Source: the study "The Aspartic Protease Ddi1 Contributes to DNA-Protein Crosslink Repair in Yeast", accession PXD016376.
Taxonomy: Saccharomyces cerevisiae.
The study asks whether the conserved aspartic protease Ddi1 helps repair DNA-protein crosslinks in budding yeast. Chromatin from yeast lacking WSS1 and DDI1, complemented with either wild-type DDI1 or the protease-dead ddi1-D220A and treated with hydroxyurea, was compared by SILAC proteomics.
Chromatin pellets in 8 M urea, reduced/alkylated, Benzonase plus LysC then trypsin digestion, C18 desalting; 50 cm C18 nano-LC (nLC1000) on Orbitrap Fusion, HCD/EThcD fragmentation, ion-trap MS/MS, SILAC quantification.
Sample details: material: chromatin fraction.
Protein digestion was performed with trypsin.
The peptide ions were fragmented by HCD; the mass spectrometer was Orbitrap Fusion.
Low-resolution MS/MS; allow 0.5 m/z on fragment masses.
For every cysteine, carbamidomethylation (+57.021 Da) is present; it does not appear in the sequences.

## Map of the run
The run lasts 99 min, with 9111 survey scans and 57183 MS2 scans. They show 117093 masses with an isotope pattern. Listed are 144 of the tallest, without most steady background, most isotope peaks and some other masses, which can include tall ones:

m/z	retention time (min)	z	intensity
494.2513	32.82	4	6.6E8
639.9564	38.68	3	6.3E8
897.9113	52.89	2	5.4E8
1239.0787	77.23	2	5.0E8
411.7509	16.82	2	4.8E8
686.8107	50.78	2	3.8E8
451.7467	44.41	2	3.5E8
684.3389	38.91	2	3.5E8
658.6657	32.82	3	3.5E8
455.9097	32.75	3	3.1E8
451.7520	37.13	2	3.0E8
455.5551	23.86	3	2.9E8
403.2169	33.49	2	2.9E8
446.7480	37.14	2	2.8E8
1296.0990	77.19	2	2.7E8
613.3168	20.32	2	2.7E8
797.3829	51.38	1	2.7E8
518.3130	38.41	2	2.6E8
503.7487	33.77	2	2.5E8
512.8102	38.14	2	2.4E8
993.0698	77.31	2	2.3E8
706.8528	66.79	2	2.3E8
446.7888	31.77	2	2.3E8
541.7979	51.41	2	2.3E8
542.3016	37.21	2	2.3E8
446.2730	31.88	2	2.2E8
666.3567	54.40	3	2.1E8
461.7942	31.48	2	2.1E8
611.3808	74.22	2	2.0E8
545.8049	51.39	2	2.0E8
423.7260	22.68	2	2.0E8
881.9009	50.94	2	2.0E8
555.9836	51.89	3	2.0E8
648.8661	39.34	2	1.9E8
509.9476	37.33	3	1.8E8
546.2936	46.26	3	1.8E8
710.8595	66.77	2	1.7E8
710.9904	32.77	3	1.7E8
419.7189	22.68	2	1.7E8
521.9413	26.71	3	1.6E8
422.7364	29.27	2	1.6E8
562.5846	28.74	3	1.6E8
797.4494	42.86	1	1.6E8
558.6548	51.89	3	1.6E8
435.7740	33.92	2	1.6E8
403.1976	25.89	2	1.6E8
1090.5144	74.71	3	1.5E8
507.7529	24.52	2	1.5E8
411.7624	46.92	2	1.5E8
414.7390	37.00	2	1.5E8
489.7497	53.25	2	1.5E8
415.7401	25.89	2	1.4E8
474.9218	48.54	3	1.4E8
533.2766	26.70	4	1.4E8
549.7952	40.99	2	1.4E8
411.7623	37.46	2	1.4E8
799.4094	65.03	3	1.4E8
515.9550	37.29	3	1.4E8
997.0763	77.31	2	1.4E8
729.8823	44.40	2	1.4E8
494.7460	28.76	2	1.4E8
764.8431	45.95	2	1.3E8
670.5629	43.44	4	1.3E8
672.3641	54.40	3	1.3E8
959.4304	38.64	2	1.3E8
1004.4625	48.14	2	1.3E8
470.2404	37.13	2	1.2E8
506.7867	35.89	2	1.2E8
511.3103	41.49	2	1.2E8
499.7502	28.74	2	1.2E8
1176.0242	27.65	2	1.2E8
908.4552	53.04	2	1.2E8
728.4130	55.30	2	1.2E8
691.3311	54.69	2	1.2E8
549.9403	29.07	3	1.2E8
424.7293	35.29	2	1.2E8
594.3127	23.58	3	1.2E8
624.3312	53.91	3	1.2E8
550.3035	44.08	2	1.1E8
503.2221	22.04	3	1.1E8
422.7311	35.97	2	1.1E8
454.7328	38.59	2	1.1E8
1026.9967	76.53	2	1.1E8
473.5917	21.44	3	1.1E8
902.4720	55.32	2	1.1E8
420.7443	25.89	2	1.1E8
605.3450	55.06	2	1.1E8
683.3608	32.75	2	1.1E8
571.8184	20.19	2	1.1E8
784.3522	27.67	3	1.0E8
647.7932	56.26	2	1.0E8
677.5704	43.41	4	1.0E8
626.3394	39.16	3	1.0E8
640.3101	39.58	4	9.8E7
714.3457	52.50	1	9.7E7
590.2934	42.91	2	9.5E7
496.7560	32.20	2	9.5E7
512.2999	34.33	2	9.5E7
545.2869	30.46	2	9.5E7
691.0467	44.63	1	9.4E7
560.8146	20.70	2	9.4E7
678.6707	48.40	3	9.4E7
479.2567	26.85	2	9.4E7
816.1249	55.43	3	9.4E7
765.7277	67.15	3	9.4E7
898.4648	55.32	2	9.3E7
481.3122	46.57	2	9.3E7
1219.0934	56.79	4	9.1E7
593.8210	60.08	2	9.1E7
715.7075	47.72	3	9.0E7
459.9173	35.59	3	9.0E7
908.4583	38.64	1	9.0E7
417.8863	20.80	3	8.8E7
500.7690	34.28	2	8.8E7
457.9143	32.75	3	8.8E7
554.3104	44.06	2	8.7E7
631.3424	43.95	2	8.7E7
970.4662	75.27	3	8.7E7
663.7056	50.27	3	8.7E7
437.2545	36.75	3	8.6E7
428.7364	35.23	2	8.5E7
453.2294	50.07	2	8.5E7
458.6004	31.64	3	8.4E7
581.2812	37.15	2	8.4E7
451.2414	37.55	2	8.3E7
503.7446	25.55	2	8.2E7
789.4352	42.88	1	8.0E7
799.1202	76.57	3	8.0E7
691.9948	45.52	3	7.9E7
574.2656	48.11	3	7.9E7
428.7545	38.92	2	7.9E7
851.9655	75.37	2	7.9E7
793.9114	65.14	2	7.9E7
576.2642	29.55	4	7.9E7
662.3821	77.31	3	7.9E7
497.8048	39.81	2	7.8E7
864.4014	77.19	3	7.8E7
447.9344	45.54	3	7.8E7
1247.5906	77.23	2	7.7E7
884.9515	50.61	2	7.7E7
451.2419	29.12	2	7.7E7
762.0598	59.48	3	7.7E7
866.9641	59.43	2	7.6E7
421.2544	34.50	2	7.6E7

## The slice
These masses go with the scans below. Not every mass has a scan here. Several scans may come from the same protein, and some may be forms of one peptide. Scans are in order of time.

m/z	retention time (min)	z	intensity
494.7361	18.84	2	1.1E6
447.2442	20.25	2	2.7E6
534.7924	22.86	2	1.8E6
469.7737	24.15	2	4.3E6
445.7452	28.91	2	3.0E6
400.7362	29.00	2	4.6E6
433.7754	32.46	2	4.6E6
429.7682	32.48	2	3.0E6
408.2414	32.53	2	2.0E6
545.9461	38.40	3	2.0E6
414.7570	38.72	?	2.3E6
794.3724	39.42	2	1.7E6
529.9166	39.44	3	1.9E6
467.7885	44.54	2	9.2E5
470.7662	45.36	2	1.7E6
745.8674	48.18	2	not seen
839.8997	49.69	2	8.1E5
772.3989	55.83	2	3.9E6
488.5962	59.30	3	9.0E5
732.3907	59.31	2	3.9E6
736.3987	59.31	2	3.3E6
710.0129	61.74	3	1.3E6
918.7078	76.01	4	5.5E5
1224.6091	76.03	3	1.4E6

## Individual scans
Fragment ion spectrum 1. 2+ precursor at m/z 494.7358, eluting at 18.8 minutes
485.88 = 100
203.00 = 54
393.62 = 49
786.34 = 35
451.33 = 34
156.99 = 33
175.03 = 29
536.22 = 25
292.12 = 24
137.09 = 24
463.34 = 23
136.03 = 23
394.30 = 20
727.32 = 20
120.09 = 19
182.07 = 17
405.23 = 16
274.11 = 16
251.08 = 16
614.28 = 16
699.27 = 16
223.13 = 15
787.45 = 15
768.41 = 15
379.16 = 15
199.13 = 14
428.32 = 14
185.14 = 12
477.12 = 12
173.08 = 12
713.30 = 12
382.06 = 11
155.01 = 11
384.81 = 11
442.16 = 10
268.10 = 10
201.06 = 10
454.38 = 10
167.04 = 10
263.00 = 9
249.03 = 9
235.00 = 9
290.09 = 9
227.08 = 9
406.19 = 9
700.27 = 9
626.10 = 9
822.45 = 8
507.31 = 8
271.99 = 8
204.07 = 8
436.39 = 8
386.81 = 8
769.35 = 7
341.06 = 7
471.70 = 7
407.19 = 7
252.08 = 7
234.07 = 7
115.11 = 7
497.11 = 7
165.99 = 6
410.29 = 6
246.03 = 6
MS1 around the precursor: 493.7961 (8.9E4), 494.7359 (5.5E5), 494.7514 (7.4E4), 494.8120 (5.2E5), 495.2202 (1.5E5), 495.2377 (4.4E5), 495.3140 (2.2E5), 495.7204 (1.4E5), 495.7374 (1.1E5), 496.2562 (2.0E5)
Identified fragments:
| m/z | ion |
|---|---|
| 155.01 | y1 +K[Label:13C(6)15N(2)] |
| 292.12 | y2 +H |
| 405.23 | y3 +L |
| 536.22 | y4 +M |
| 699.27 | y5 +Y |
| 786.34 | y6 +S |
| 393.62 | y6(2+) |
| 451.33 | y7(2+) +D |
| 203.00 | b2 +SD |
| 290.09 | b3 +S |
| 137.09 | y1-H2O |
| 274.11 | y2-H2O |
| 271.99 | b3-H2O |
| 175.03 | a2 |
| 485.88 | precursor-H2O(2+) |
| 136.03 | immonium Y |
| 700.27 | y5+i |
| 787.45 | y6+i |
Assignment: SDSYMLHK[Label:13C(6)15N(2)]
How sure: confident
From: 26S proteasome regulatory subunit 8 homolog (RPT6, Q01939)

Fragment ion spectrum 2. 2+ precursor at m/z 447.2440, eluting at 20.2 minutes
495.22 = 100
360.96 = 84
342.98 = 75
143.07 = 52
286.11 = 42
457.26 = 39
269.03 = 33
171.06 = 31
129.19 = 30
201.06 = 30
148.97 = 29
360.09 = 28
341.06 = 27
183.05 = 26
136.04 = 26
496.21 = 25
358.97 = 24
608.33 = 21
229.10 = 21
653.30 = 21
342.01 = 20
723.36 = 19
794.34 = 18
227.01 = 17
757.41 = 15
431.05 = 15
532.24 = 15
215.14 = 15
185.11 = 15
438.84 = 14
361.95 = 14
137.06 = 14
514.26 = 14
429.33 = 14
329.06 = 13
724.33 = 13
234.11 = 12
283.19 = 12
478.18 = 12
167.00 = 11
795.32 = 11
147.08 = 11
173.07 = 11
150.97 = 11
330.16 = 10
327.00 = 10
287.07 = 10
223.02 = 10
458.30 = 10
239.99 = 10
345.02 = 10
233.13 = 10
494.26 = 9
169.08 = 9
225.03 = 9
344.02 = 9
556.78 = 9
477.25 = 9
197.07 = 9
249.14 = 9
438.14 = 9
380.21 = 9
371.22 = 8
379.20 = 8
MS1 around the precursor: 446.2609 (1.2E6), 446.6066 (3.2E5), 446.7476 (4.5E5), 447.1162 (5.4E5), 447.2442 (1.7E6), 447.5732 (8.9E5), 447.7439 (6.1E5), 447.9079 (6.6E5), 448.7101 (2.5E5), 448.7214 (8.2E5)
Identified fragments:
| m/z | ion |
|---|---|
| 269.03 | y2 +NK[Label:13C(6)15N(2)] |
| 495.22 | y4 +PE |
| 608.33 | y5 +I |
| 723.36 | y6 +D |
| 794.34 | y7 +A |
| 171.06 | b2 +VA |
| 286.11 | b3 +D |
| 477.25 | y4-H2O |
| 143.07 | a2 |
| 371.22 | a4 |
| 478.18 | b5-H2O or y4-NH3 |
| 438.14 | precursor-H2O(2+) |
| 795.32 | y7+i |
Assignment: VADIPENK[Label:13C(6)15N(2)]
How sure: confident
From: Uncharacterized protein YMR315W (YMR315W, Q04869)

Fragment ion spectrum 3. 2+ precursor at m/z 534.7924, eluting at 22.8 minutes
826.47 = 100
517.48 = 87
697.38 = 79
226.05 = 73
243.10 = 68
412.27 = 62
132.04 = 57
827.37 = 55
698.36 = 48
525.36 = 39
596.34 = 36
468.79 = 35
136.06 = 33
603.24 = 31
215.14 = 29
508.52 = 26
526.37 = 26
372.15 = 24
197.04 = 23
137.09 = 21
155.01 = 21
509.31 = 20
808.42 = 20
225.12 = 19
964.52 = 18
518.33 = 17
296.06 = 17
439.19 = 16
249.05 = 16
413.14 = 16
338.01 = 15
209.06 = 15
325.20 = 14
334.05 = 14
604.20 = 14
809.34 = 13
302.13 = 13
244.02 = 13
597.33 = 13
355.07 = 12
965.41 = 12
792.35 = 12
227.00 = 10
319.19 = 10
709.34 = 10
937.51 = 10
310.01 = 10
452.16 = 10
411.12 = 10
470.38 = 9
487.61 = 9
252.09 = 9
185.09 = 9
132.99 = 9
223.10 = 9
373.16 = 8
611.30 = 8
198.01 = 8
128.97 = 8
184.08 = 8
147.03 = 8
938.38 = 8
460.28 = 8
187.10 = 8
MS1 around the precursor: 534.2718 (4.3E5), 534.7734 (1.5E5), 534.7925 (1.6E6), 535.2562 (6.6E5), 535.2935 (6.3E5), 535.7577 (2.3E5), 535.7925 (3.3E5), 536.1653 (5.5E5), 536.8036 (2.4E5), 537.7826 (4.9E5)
Identified fragments:
| m/z | ion |
|---|---|
| 155.01 | y1 +K[Label:13C(6)15N(2)] |
| 325.20 | y3 +VA |
| 412.27 | y4 +S |
| 525.36 | y5 +I |
| 596.34 | y6 +A |
| 697.38 | y7 +T |
| 826.47 | y8 +E |
| 243.10 | b2 +NQ |
| 372.15 | b3 +E |
| 808.42 | y8-H2O |
| 937.51 | y9-NH3 |
| 225.12 | b2-H2O |
| 355.07 | b3-NH3 |
| 215.14 | a2 |
| 226.05 | b2-NH3 or y2 |
| 373.16 | b3+i |
| 413.14 | y4+i |
| 597.33 | y6+i |
| 809.34 | y8-H2O+i |
| 827.37 | y8+i |
Assignment: NQETAISVAK[Label:13C(6)15N(2)]
How sure: confident
From: 26S proteasome regulatory subunit 8 homolog (RPT6, Q01939)

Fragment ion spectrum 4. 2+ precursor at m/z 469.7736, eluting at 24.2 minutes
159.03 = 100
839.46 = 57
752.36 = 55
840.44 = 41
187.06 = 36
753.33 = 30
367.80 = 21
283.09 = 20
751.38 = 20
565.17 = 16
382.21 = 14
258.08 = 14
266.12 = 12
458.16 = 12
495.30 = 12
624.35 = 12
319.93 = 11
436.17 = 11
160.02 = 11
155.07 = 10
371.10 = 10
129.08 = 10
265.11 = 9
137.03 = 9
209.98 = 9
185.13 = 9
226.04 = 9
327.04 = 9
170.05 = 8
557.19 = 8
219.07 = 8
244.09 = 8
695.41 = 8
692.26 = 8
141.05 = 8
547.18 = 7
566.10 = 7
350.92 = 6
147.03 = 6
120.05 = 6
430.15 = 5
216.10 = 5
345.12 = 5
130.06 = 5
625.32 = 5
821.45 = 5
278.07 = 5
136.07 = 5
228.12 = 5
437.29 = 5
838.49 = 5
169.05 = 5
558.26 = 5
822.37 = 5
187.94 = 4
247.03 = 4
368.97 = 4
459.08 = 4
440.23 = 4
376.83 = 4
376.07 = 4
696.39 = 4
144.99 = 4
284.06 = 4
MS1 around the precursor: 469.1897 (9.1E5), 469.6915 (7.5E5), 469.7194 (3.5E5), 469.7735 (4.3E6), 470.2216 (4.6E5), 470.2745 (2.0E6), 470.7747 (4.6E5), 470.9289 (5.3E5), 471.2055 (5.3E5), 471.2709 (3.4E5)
Identified fragments:
| m/z | ion |
|---|---|
| 155.07 | y1 +K[Label:13C(6)15N(2)] |
| 283.09 | y2 +Q |
| 382.21 | y3 +V |
| 495.30 | y4 +L |
| 624.35 | y5 +E |
| 695.41 | y6 +A |
| 752.36 | y7 +G |
| 376.83 | y7(2+) |
| 839.46 | y8 +S |
| 187.06 | b2 +VS |
| 244.09 | b3 +G |
| 557.19 | b6 +AEL |
| 137.03 | y1-H2O |
| 265.11 | y2-H2O |
| 266.12 | y2-NH3 |
| 367.80 | y7-H2O(2+) |
| 821.45 | y8-H2O |
| 169.05 | b2-H2O |
| 170.05 | b2-NH3 |
| 226.04 | b3-H2O |
| 159.03 | a2 |
| 216.10 | a3 |
| 625.32 | y5+i |
| 696.39 | y6+i |
| 753.33 | y7+i |
Assignment: VSGAELVQK[Label:13C(6)15N(2)]
How sure: confident
From: 26S proteasome regulatory subunit 8 homolog (RPT6, Q01939)

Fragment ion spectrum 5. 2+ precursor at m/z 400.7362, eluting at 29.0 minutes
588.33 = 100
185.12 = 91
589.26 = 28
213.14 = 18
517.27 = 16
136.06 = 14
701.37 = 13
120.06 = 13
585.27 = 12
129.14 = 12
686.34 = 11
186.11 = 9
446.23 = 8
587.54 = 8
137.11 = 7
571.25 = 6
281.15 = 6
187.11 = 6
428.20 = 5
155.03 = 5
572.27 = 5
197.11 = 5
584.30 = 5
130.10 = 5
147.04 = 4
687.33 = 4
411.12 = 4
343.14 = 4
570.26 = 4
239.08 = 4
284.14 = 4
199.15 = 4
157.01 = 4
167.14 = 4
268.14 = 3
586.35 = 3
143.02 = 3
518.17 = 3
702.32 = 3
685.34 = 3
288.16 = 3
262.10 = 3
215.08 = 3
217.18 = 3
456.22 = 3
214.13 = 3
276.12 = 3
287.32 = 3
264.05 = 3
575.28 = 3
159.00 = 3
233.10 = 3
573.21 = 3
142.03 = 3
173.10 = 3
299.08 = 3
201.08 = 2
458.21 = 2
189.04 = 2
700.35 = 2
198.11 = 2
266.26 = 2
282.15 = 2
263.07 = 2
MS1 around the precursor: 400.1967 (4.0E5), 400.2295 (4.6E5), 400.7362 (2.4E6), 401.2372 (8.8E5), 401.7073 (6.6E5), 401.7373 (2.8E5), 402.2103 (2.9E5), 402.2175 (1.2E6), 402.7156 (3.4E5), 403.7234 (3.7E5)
Identified fragments:
| m/z | ion |
|---|---|
| 299.08 | y2 +NR[Label:13C(6)15N(4)] |
| 446.23 | y3 +F |
| 517.27 | y4 +A |
| 588.33 | y5 +A |
| 701.37 | y6 +I |
| 213.14 | b2 +VI |
| 284.14 | b3 +A |
| 167.14 | y1-H2O |
| 281.15 | y2-H2O |
| 428.20 | y3-H2O |
| 571.25 | y5-NH3 |
| 266.26 | b3-H2O |
| 185.12 | y1 or a2 |
| 120.06 | immonium F |
| 518.17 | y4+i |
| 589.26 | y5+i |
| 702.32 | y6+i |
Assignment: VIAAFNR[Label:13C(6)15N(4)]
How sure: confident
From: Uncharacterized protein YMR315W (YMR315W, Q04869)

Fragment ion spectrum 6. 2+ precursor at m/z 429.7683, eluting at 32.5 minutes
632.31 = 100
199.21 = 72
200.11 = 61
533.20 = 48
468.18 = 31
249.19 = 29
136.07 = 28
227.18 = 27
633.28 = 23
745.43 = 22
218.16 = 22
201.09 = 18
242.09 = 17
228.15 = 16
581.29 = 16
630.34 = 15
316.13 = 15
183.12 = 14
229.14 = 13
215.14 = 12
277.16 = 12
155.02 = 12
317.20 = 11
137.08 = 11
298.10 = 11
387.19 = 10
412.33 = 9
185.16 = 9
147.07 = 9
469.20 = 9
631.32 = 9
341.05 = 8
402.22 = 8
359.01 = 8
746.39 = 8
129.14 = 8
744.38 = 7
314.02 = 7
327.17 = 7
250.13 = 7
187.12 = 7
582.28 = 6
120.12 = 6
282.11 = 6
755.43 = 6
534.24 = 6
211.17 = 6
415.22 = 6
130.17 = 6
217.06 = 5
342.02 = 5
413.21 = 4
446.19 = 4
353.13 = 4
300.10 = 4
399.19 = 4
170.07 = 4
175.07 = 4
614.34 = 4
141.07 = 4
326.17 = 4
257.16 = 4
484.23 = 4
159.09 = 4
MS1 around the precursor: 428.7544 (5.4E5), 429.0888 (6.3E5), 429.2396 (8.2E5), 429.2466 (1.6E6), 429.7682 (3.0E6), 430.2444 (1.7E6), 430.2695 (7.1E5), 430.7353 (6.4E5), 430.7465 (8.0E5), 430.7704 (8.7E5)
Identified fragments:
| m/z | ion |
|---|---|
| 147.07 | y1 +K |
| 218.16 | y2 +A |
| 317.20 | y3 +V |
| 446.19 | y4 +E |
| 533.20 | y5 +S |
| 632.31 | y6 +V |
| 745.43 | y7 +L |
| 227.18 | b2 +LL |
| 326.17 | b3 +V |
| 129.14 | y1-H2O |
| 300.10 | y3-NH3 |
| 614.34 | y6-H2O |
| 199.21 | a2 |
| 534.24 | y5+i |
| 633.28 | y6+i |
| 746.39 | y7+i |
Assignment: LLVSEVAK
How sure: confident
From: Proteasome subunit alpha type-2 (PRE8, P23639)

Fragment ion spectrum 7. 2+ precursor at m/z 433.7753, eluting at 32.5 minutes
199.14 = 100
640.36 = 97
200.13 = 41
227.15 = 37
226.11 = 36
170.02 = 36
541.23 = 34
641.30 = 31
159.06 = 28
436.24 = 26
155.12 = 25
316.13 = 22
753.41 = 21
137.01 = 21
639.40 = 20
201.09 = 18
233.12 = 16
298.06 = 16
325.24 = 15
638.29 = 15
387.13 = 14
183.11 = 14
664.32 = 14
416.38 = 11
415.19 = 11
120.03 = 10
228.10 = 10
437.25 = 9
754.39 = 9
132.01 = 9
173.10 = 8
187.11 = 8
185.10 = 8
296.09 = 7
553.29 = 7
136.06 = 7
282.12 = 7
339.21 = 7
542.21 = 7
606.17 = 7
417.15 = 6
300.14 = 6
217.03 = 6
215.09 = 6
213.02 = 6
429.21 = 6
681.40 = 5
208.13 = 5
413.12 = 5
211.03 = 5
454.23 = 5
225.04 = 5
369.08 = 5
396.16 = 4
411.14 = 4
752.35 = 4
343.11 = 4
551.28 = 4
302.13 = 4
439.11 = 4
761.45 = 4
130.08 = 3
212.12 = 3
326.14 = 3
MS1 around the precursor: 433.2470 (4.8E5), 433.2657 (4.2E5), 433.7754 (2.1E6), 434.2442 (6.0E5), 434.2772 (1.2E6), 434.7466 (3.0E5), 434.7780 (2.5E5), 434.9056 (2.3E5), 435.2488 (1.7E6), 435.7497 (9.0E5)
Against scan 6, the neutral mass is about 8.01 Da heavier. Shared peaks include that scan's b2. Moved by the same mass: that scan's y1 to 155.12, y2 to 226.11, y3 to 325.24, y4 to 454.23, y5 to 541.23.
Identified fragments:
| m/z | ion |
|---|---|
| 155.12 | y1 +K[Label:13C(6)15N(2)] |
| 226.11 | y2 +A |
| 325.24 | y3 +V |
| 454.23 | y4 +E |
| 541.23 | y5 +S |
| 640.36 | y6 +V |
| 753.41 | y7 +L |
| 227.15 | b2 +LL |
| 137.01 | y1-H2O |
| 208.13 | y2-H2O |
| 436.24 | y4-H2O |
| 199.14 | a2 |
| 754.39 | y7+i |
Assignment: LLVSEVAK[Label:13C(6)15N(2)]
How sure: confident
From: Proteasome subunit alpha type-2 (PRE8, P23639)

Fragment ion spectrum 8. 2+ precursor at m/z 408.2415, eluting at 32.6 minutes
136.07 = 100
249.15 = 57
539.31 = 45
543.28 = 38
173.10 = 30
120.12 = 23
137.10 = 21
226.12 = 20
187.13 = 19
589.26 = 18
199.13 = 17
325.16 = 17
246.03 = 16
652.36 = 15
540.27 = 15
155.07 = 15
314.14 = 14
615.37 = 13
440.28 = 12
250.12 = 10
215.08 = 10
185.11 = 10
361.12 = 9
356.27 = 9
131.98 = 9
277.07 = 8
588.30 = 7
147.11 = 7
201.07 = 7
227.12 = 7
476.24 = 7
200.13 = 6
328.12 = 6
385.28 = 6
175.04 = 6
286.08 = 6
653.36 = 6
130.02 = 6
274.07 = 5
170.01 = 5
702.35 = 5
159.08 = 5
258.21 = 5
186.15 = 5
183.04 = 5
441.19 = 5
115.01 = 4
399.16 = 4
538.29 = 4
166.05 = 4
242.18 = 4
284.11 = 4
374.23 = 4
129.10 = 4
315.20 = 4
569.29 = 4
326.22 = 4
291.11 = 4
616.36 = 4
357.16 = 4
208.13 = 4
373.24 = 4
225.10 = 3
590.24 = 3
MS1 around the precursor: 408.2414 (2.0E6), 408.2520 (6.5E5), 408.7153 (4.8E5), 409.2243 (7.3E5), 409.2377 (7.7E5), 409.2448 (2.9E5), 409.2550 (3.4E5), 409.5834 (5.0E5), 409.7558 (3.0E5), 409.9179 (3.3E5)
Identified fragments:
| m/z | ion |
|---|---|
| 155.07 | y1 +K[Label:13C(6)15N(2)] |
| 226.12 | y2 +A |
| 325.16 | y3 +V |
| 440.28 | y4 +D |
| 539.31 | y5 +V |
| 652.36 | y6 +I |
| 277.07 | b2 +YI |
| 208.13 | y2-H2O |
| 249.15 | a2 |
| 441.19 | y4+i |
| 540.27 | y5+i |
| 653.36 | y6+i |
Assignment: YIVDVAK[Label:13C(6)15N(2)]
How sure: confident
From: 26S proteasome regulatory subunit 8 homolog (RPT6, Q01939)

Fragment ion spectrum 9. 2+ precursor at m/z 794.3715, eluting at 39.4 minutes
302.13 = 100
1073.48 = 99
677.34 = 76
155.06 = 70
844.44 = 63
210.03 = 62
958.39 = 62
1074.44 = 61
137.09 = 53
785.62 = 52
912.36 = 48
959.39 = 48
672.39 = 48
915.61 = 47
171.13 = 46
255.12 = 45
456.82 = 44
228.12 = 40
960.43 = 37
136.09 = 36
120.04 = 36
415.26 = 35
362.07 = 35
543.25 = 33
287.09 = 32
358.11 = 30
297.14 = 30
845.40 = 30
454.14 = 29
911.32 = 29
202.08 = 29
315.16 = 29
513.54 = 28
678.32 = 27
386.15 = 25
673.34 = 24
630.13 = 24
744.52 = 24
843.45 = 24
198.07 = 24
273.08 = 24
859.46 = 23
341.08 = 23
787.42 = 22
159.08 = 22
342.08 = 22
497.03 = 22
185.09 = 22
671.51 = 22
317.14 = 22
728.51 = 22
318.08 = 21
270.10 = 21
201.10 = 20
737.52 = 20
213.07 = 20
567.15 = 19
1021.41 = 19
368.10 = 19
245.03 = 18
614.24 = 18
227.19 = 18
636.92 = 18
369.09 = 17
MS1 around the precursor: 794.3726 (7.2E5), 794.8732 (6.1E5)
Identified fragments:
| m/z | ion |
|---|---|
| 155.06 | y1 +K[Label:13C(6)15N(2)] |
| 302.13 | y2 +F |
| 415.26 | y3 +I |
| 543.25 | y4 +Q |
| 672.39 | y5 +E |
| 787.42 | y6 +D |
| 844.44 | y7 +G |
| 958.39 | y8 +N |
| 1073.48 | y9 +D |
| 171.13 | b2 +LG |
| 228.12 | b3 +G |
| 315.16 | b4 +S |
| 386.15 | b5 +A |
| 630.13 | b7 +ED |
| 137.09 | y1-H2O |
| 210.03 | b3-H2O |
| 297.14 | b4-H2O |
| 368.10 | b5-H2O |
| 785.62 | precursor-H2O(2+) |
| 120.04 | immonium F |
| 673.34 | y5+i |
| 845.40 | y7+i |
| 959.39 | y8+i |
| 1074.44 | y9+i |
Assignment: LGGSAEDNGDEQIFK[Label:13C(6)15N(2)]
How sure: confident
From: Uncharacterized protein YMR315W (YMR315W, Q04869)

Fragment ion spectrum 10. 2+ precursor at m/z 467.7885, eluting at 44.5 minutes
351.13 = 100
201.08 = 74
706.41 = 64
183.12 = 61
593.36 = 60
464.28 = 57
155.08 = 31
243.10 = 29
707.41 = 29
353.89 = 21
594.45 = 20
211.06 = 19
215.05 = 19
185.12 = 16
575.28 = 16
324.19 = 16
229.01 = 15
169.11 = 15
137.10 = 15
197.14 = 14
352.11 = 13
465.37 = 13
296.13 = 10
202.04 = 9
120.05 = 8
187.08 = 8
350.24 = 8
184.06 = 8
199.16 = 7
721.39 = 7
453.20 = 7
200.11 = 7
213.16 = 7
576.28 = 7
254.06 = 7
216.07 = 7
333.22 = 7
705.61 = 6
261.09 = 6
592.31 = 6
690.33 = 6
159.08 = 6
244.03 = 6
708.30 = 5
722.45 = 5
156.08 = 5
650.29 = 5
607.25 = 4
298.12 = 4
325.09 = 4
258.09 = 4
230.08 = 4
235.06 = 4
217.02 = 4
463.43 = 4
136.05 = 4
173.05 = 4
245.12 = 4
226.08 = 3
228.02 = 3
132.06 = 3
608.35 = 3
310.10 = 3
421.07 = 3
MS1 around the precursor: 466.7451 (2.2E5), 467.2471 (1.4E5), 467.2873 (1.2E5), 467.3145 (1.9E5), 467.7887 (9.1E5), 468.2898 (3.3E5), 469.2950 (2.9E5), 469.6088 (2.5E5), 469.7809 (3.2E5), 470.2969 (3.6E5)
Identified fragments:
| m/z | ion |
|---|---|
| 155.08 | y1 +K[Label:13C(6)15N(2)] |
| 254.06 | y2 +V |
| 351.13 | y3 +P |
| 464.28 | y4 +L |
| 593.36 | y5 +E |
| 706.41 | y6 +I |
| 353.89 | y6(2+) |
| 229.01 | b2 +EV |
| 137.10 | y1-H2O |
| 333.22 | y3-H2O |
| 575.28 | y5-H2O |
| 211.06 | b2-H2O |
| 324.19 | b3-H2O |
| 453.20 | b4-H2O |
| 201.08 | a2 |
| 352.11 | y3+i |
| 465.37 | y4+i |
| 594.45 | y5+i |
| 707.41 | y6+i |
Assignment: EVIELPVK[Label:13C(6)15N(2)]
How sure: confident
From: 26S proteasome regulatory subunit 8 homolog (RPT6, Q01939)

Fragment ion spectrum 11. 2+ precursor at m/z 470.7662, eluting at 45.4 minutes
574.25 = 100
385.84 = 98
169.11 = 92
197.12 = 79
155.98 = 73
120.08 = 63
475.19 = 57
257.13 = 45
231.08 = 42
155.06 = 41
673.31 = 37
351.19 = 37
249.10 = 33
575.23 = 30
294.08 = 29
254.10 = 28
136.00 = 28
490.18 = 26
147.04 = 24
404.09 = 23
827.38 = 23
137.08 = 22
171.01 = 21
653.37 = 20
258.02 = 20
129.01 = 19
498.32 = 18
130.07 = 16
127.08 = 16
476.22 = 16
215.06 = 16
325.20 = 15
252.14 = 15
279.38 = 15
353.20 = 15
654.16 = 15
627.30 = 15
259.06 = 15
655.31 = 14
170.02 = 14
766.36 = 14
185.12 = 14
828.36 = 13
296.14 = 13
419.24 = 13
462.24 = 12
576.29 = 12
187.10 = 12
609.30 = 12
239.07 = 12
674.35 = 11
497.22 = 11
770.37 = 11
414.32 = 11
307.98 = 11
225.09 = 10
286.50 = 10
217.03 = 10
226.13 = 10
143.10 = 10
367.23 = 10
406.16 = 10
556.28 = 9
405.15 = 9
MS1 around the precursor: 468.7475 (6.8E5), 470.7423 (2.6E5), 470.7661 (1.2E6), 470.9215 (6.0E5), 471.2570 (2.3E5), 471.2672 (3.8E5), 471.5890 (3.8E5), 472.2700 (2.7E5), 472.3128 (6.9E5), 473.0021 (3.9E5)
Identified fragments:
| m/z | ion |
|---|---|
| 155.98 | y1 +H |
| 257.13 | y2 +T |
| 404.09 | y3 +F |
| 475.19 | y4 +A |
| 574.25 | y5 +V |
| 673.31 | y6 +V |
| 770.37 | y7 +P |
| 385.84 | y7(2+) |
| 827.38 | y8 +G |
| 414.32 | y8(2+) |
| 171.01 | b2 +IG |
| 367.23 | b4 +PV |
| 239.07 | y2-H2O |
| 556.28 | y5-H2O |
| 143.10 | a2 |
| 120.08 | immonium F |
| 476.22 | y4+i |
| 575.23 | y5+i |
| 674.35 | y6+i |
| 828.36 | y8+i |
Assignment: IGPVVAFTH
How sure: confident
From: Uncharacterized protein YMR315W (YMR315W, Q04869)

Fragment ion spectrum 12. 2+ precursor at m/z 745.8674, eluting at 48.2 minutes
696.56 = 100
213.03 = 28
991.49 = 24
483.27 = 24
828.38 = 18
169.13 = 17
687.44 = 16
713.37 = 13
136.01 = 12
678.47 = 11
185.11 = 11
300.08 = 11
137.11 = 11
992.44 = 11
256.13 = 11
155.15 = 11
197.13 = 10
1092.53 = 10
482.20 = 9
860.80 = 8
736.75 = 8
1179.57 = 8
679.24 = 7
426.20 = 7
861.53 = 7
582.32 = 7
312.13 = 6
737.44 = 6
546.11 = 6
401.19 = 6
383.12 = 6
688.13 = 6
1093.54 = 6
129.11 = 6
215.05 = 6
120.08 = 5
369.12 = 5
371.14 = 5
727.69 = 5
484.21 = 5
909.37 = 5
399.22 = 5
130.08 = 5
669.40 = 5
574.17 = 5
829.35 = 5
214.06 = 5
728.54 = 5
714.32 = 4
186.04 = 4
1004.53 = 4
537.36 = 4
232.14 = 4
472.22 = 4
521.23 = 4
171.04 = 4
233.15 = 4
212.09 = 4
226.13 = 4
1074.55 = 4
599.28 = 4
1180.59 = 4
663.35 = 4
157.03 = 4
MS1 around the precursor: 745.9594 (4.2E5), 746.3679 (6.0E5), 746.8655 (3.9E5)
Identified fragments:
| m/z | ion |
|---|---|
| 155.15 | y1 +K[Label:13C(6)15N(2)] |
| 256.13 | y2 +T |
| 369.12 | y3 +L |
| 426.20 | y4 +G |
| 483.27 | y5 +G |
| 582.32 | y6 +V |
| 713.37 | y7 +M |
| 828.38 | y8 +D |
| 991.49 | y9 +Y |
| 1092.53 | y10 +T |
| 1179.57 | y11 +S |
| 696.56 | y13(2+) +PD |
| 197.13 | b2 +VP |
| 312.13 | b3 +D |
| 399.22 | b4 +S |
| 663.35 | b6 +TY |
| 909.37 | b8 +DM |
| 1074.55 | y10-H2O |
| 687.44 | y13-H2O(2+) |
| 482.20 | b5-H2O |
| 169.13 | a2 |
| 371.14 | a4 |
| 472.22 | a5 |
| 736.75 | precursor-H2O(2+) |
| 136.01 | immonium Y |
| 484.21 | y5+i |
| 714.32 | y7+i |
| 829.35 | y8+i |
| 992.44 | y9+i |
| 1093.54 | y10+i |
| 1180.59 | y11+i |
Assignment: VPDSTYDMVGGLTK[Label:13C(6)15N(2)]
How sure: confident
From: 26S proteasome regulatory subunit 8 homolog (RPT6, Q01939)

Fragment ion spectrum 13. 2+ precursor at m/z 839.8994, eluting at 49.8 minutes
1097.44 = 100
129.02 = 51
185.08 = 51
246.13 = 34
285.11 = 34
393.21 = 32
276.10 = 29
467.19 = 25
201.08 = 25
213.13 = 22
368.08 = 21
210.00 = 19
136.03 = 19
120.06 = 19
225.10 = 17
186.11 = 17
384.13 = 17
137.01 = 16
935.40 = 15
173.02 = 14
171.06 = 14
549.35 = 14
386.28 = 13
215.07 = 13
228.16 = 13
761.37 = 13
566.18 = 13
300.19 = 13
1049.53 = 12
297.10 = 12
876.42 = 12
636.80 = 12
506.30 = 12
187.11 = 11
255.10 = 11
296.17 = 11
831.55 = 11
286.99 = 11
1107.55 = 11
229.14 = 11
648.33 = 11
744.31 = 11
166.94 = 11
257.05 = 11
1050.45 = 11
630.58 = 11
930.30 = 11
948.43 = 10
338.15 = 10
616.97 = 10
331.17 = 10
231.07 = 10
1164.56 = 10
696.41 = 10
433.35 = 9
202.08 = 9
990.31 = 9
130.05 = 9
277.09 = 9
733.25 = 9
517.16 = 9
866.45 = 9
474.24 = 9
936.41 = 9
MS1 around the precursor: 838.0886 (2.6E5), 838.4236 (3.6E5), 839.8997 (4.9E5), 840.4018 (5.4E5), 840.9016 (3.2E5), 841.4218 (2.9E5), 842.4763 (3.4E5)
Relative to scan 9, the neutral mass is about 91.06 Da heavier. Shared peaks include scan 9's b2 and b5. Shifted by that mass: scan 9's y1 to 246.13 (y2 here), y2 to 393.21 (y3 here), y3 to 506.30 (y4 here), y7 to 935.40 (y8 here), y8 to 1049.53 (y9 here).
Identified fragments:
| m/z | ion |
|---|---|
| 246.13 | y2 +KV |
| 393.21 | y3 +F |
| 506.30 | y4 +I |
| 935.40 | y8 |
| 1049.53 | y9 +N |
| 1164.56 | y10 +D |
| 171.06 | b2 +LG |
| 386.28 | b5 +GSA |
| 744.31 | b8 +EDN |
| 210.00 | b3-H2O |
| 297.10 | b4-H2O |
| 368.08 | b5-H2O |
| 228.16 | b3 or y2-H2O |
| 120.06 | immonium F |
| 936.41 | y8+i |
Assignment: LGGSAEDNGDEQIFKV
How sure: confident
From: Uncharacterized protein YMR315W (YMR315W, Q04869)

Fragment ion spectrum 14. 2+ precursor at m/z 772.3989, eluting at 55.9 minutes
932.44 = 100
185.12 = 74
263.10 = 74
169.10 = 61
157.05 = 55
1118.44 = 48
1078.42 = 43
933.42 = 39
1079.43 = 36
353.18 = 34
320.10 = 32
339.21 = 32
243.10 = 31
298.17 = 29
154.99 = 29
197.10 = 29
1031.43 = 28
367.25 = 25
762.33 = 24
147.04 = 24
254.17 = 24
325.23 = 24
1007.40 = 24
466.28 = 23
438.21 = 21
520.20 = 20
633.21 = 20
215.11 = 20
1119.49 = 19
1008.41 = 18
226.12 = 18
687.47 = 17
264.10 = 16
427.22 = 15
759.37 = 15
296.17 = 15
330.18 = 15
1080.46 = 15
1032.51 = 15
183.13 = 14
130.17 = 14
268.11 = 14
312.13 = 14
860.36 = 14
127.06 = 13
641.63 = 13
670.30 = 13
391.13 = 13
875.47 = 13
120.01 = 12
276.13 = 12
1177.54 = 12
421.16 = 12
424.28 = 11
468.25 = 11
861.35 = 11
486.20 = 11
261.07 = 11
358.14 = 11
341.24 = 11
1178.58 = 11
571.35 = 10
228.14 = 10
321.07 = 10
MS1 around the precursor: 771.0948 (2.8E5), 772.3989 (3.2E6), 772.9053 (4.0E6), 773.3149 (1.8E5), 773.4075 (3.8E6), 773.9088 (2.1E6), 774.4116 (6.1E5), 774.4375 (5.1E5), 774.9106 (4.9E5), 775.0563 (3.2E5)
Compared with scan 11, this peptide measures about 603.27 Da heavier. Shared peaks include that scan's b4. Moved by the same mass: that scan's y1 to 759.37 (y7 here), y2 to 860.36 (y8 here), y3 to 1007.40 (y9 here), y4 to 1078.42 (y10 here), y5 to 1177.54 (y11 here).
Identified fragments:
| m/z | ion |
|---|---|
| 263.10 | y2 +PF |
| 320.10 | y3 +G |
| 421.16 | y4 +T |
| 759.37 | y7 +HNS |
| 860.36 | y8 +T |
| 1007.40 | y9 +F |
| 1078.42 | y10 +A |
| 1177.54 | y11 +V |
| 687.47 | y13(2+) +PV |
| 268.11 | b3 +IGP |
| 367.25 | b4 +V |
| 466.28 | b5 +V |
| 339.21 | a4 |
| 438.21 | a5 |
| 120.01 | immonium F |
| 1008.41 | y9+i |
| 1079.43 | y10+i |
| 1178.58 | y11+i |
Assignment: IGPVVAFTHNSTGPF
How sure: confident
From: Uncharacterized protein YMR315W (YMR315W, Q04869)

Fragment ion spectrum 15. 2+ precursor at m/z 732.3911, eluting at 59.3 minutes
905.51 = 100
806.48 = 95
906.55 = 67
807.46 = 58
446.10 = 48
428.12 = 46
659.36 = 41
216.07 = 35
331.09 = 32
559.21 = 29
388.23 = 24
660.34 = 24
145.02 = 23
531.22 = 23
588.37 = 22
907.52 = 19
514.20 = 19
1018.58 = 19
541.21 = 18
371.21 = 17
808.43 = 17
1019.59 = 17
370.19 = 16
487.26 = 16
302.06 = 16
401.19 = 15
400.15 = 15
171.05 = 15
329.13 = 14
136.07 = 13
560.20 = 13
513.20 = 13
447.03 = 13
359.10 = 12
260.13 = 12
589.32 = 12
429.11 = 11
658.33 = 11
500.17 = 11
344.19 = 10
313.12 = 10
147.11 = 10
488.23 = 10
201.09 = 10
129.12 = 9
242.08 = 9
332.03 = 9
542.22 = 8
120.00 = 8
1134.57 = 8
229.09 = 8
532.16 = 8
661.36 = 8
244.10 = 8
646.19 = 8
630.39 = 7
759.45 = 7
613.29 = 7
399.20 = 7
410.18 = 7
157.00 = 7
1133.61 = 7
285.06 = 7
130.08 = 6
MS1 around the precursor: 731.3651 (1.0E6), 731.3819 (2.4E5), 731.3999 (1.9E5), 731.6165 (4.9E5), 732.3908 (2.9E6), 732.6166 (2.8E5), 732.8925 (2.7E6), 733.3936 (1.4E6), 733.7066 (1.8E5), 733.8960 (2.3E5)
Identified fragments:
| m/z | ion |
|---|---|
| 147.11 | y1 +K |
| 260.13 | y2 +L |
| 388.23 | y3 +Q |
| 487.26 | y4 +V |
| 588.37 | y5 +T |
| 659.36 | y6 +A |
| 806.48 | y7 +F |
| 905.51 | y8 +V |
| 1018.58 | y9 +I |
| 1133.61 | y10 +D |
| 145.02 | b2 +SG |
| 216.07 | b3 +A |
| 331.09 | b4 +D |
| 446.10 | b5 +D |
| 559.21 | b6 +I |
| 658.33 | b7 +V |
| 129.12 | y1-H2O |
| 242.08 | y2-H2O |
| 370.19 | y3-H2O |
| 371.21 | y3-NH3 |
| 313.12 | b4-H2O |
| 428.12 | b5-H2O |
| 541.21 | b6-H2O |
| 531.22 | a6 |
| 630.39 | a7 |
| 120.00 | immonium F |
| 429.11 | b5-H2O+i |
| 447.03 | b5+i |
| 542.22 | b6-H2O+i |
| 560.20 | b6+i |
| 807.46 | y7+i |
| 906.55 | y8+i |
Assignment: SGADDIVFATVQLK
How sure: confident
From: Uncharacterized protein YMR315W (YMR315W, Q04869)

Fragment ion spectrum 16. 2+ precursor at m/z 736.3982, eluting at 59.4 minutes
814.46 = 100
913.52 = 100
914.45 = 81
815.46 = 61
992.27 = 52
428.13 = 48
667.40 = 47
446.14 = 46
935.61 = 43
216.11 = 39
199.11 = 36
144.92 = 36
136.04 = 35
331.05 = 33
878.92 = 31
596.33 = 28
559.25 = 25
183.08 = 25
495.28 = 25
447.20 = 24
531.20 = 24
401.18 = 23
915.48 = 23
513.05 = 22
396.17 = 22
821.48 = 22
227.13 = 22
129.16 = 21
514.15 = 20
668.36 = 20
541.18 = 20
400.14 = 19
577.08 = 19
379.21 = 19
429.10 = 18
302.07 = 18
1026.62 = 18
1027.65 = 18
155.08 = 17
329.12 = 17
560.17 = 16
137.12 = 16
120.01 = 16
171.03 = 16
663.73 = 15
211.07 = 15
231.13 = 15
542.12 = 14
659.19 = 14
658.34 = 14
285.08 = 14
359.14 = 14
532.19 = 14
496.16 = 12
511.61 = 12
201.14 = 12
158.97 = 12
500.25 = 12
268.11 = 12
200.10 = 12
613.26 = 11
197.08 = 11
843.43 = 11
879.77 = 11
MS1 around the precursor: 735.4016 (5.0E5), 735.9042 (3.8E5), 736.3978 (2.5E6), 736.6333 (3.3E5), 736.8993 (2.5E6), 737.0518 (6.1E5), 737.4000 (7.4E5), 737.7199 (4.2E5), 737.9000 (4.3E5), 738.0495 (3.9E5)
Compared with scan 15, this peptide measures about 8.01 Da heavier. Shared peaks include scan 15's b2, b3, b4, b5, b6 and b7. Moved by the same mass: that scan's y1 to 155.08, y2 to 268.11, y3 to 396.17, y4 to 495.28, y5 to 596.33.
Identified fragments:
| m/z | ion |
|---|---|
| 155.08 | y1 +K[Label:13C(6)15N(2)] |
| 268.11 | y2 +L |
| 396.17 | y3 +Q |
| 495.28 | y4 +V |
| 596.33 | y5 +T |
| 667.40 | y6 +A |
| 814.46 | y7 +F |
| 913.52 | y8 +V |
| 1026.62 | y9 +I |
| 144.92 | b2 +SG |
| 216.11 | b3 +A |
| 331.05 | b4 +D |
| 446.14 | b5 +D |
| 559.25 | b6 +I |
| 658.34 | b7 +V |
| 379.21 | y3-NH3 |
| 428.13 | b5-H2O |
| 541.18 | b6-H2O |
| 531.20 | a6 |
| 120.01 | immonium F |
| 429.10 | b5-H2O+i |
| 668.36 | y6+i |
| 815.46 | y7+i |
Assignment: SGADDIVFATVQLK[Label:13C(6)15N(2)]
How sure: confident
From: Uncharacterized protein YMR315W (YMR315W, Q04869)

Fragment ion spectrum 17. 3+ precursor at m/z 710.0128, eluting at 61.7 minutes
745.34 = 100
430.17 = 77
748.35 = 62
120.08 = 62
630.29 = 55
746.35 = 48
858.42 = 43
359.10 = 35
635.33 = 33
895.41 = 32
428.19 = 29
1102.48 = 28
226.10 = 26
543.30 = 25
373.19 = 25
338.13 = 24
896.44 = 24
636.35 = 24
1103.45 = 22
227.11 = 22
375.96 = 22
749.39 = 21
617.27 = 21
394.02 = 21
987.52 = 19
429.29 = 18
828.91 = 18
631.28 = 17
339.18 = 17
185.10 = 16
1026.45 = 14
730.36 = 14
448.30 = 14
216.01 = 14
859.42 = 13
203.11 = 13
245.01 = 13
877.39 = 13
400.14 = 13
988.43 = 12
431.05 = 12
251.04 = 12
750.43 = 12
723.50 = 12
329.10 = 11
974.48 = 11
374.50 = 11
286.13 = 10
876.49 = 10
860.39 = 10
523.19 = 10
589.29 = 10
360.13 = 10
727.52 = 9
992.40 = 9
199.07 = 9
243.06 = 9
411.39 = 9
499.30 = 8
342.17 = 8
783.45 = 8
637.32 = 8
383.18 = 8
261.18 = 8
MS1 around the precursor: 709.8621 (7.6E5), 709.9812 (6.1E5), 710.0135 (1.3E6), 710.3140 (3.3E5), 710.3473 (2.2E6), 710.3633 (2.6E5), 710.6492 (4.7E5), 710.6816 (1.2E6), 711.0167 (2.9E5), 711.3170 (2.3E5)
Identified fragments:
| m/z | ion |
|---|---|
| 185.10 | y1 +R[Label:13C(6)15N(4)] |
| 286.13 | y2 +T |
| 373.19 | y3 +S |
| 430.17 | y4 +G |
| 543.30 | y5 +I |
| 630.29 | y6 +S |
| 745.34 | y7 +D |
| 858.42 | y8 +I |
| 987.52 | y9 +E |
| 1102.48 | y10 +D |
| 338.13 | b3 +EHA |
| 635.33 | b6 +PSI |
| 748.35 | b7 +I |
| 895.41 | b8 +F |
| 448.30 | b8(2+) |
| 1026.45 | b9 +M |
| 730.36 | b7-H2O |
| 877.39 | b8-H2O |
| 617.27 | y11(2+) or b6-H2O |
| 120.08 | immonium F |
| 431.05 | y4+i |
| 631.28 | y6+i |
| 746.35 | y7+i |
| 749.39 | b7+i |
| 859.42 | y8+i |
| 988.43 | y9+i |
| 1103.45 | y10+i |
Assignment: EHAPSIIFMDEIDSIGSTR[Label:13C(6)15N(4)]
How sure: confident
From: 26S proteasome regulatory subunit 8 homolog (RPT6, Q01939)

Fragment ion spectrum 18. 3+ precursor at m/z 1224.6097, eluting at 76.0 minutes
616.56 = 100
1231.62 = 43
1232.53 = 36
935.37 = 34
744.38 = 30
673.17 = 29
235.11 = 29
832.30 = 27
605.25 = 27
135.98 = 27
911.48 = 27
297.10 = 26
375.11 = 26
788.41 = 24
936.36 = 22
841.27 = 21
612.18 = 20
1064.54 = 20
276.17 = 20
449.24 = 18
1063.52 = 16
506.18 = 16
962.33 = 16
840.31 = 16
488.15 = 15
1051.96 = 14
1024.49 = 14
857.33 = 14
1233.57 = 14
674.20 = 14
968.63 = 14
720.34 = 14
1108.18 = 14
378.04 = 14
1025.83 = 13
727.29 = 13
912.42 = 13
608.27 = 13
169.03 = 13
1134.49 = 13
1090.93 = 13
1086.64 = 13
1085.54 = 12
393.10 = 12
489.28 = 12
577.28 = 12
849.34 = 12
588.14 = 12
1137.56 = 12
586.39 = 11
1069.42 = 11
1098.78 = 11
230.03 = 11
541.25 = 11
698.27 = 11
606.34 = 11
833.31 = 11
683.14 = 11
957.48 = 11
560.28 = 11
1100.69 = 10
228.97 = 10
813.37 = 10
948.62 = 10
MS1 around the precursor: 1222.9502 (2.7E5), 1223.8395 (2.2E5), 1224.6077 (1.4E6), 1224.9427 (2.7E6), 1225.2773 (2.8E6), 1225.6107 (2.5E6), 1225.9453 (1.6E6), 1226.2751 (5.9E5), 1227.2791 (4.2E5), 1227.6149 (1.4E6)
Identified fragments:
| m/z | ion |
|---|---|
| 276.17 | y2 +EK |
| 375.11 | y3 +V |
| 488.15 | y4 +I |
| 788.41 | y7 +NAD |
| 935.37 | y8 +F |
| 1063.52 | y9 +Q |
| 1134.49 | y10 +A |
| 1231.62 | y11 +P |
| 616.56 | y11(2+) |
| 378.04 | b3 +VYD |
| 605.25 | b5 +NL |
| 720.34 | b6 +D |
| 849.34 | b7 +E |
| 962.33 | b8 +I |
| 1108.18 | b19(2+) |
| 832.30 | b7-NH3 |
| 235.11 | a2 |
| 577.28 | a5 |
| 135.98 | immonium Y |
| 606.34 | b5+i |
| 833.31 | b7-NH3+i |
| 936.36 | y8+i |
| 1232.53 | y11+i |
Assignment: VYDNLDEILNDPHVDYIDALLPAQFNADIVEK
How sure: confident
From: Uncharacterized protein YMR315W (YMR315W, Q04869)

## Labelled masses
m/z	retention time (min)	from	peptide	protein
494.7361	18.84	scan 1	SDSYMLHK[Label:13C(6)15N(2)]	RPT6
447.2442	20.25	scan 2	VADIPENK[Label:13C(6)15N(2)]	YMR315W
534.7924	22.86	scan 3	NQETAISVAK[Label:13C(6)15N(2)]	RPT6
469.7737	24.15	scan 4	VSGAELVQK[Label:13C(6)15N(2)]	RPT6
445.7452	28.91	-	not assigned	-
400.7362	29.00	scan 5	VIAAFNR[Label:13C(6)15N(4)]	YMR315W
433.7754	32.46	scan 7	LLVSEVAK[Label:13C(6)15N(2)]	PRE8
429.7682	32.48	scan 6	LLVSEVAK	PRE8
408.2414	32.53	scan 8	YIVDVAK[Label:13C(6)15N(2)]	RPT6
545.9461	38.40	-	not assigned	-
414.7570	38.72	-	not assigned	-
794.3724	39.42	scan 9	LGGSAEDNGDEQIFK[Label:13C(6)15N(2)]	YMR315W
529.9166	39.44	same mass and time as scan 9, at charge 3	LGGSAEDNGDEQIFK[Label:13C(6)15N(2)]	YMR315W
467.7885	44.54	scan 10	EVIELPVK[Label:13C(6)15N(2)]	RPT6
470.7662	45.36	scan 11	IGPVVAFTH	YMR315W
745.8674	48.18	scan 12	VPDSTYDMVGGLTK[Label:13C(6)15N(2)]	RPT6
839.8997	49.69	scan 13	LGGSAEDNGDEQIFKV	YMR315W
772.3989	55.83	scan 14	IGPVVAFTHNSTGPF	YMR315W
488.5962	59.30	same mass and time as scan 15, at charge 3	SGADDIVFATVQLK	YMR315W
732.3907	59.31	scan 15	SGADDIVFATVQLK	YMR315W
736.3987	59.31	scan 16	SGADDIVFATVQLK[Label:13C(6)15N(2)]	YMR315W
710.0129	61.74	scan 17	EHAPSIIFMDEIDSIGSTR[Label:13C(6)15N(4)]	RPT6
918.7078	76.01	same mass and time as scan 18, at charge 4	VYDNLDEILNDPHVDYIDALLPAQFNADIVEK	YMR315W
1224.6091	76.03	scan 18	VYDNLDEILNDPHVDYIDALLPAQFNADIVEK	YMR315W

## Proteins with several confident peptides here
- Scans 1, 3, 4, 8, 10, 12 and 17: 7 peptides of 26S proteasome regulatory subunit 8 homolog (RPT6, Q01939). These scans cover residues 94-100, 117-124, 142-155, 162-169, 213-221, 239-257 and 393-402 of its 405 residues.
- Scans 2, 5, 9, 11, 13, 14, 15, 16 and 18: 8 peptides of Uncharacterized protein YMR315W (YMR315W, Q04869). These scans cover residues 32-38, 49-88, 145-159, 213-226 and 274-289 of its 349 residues.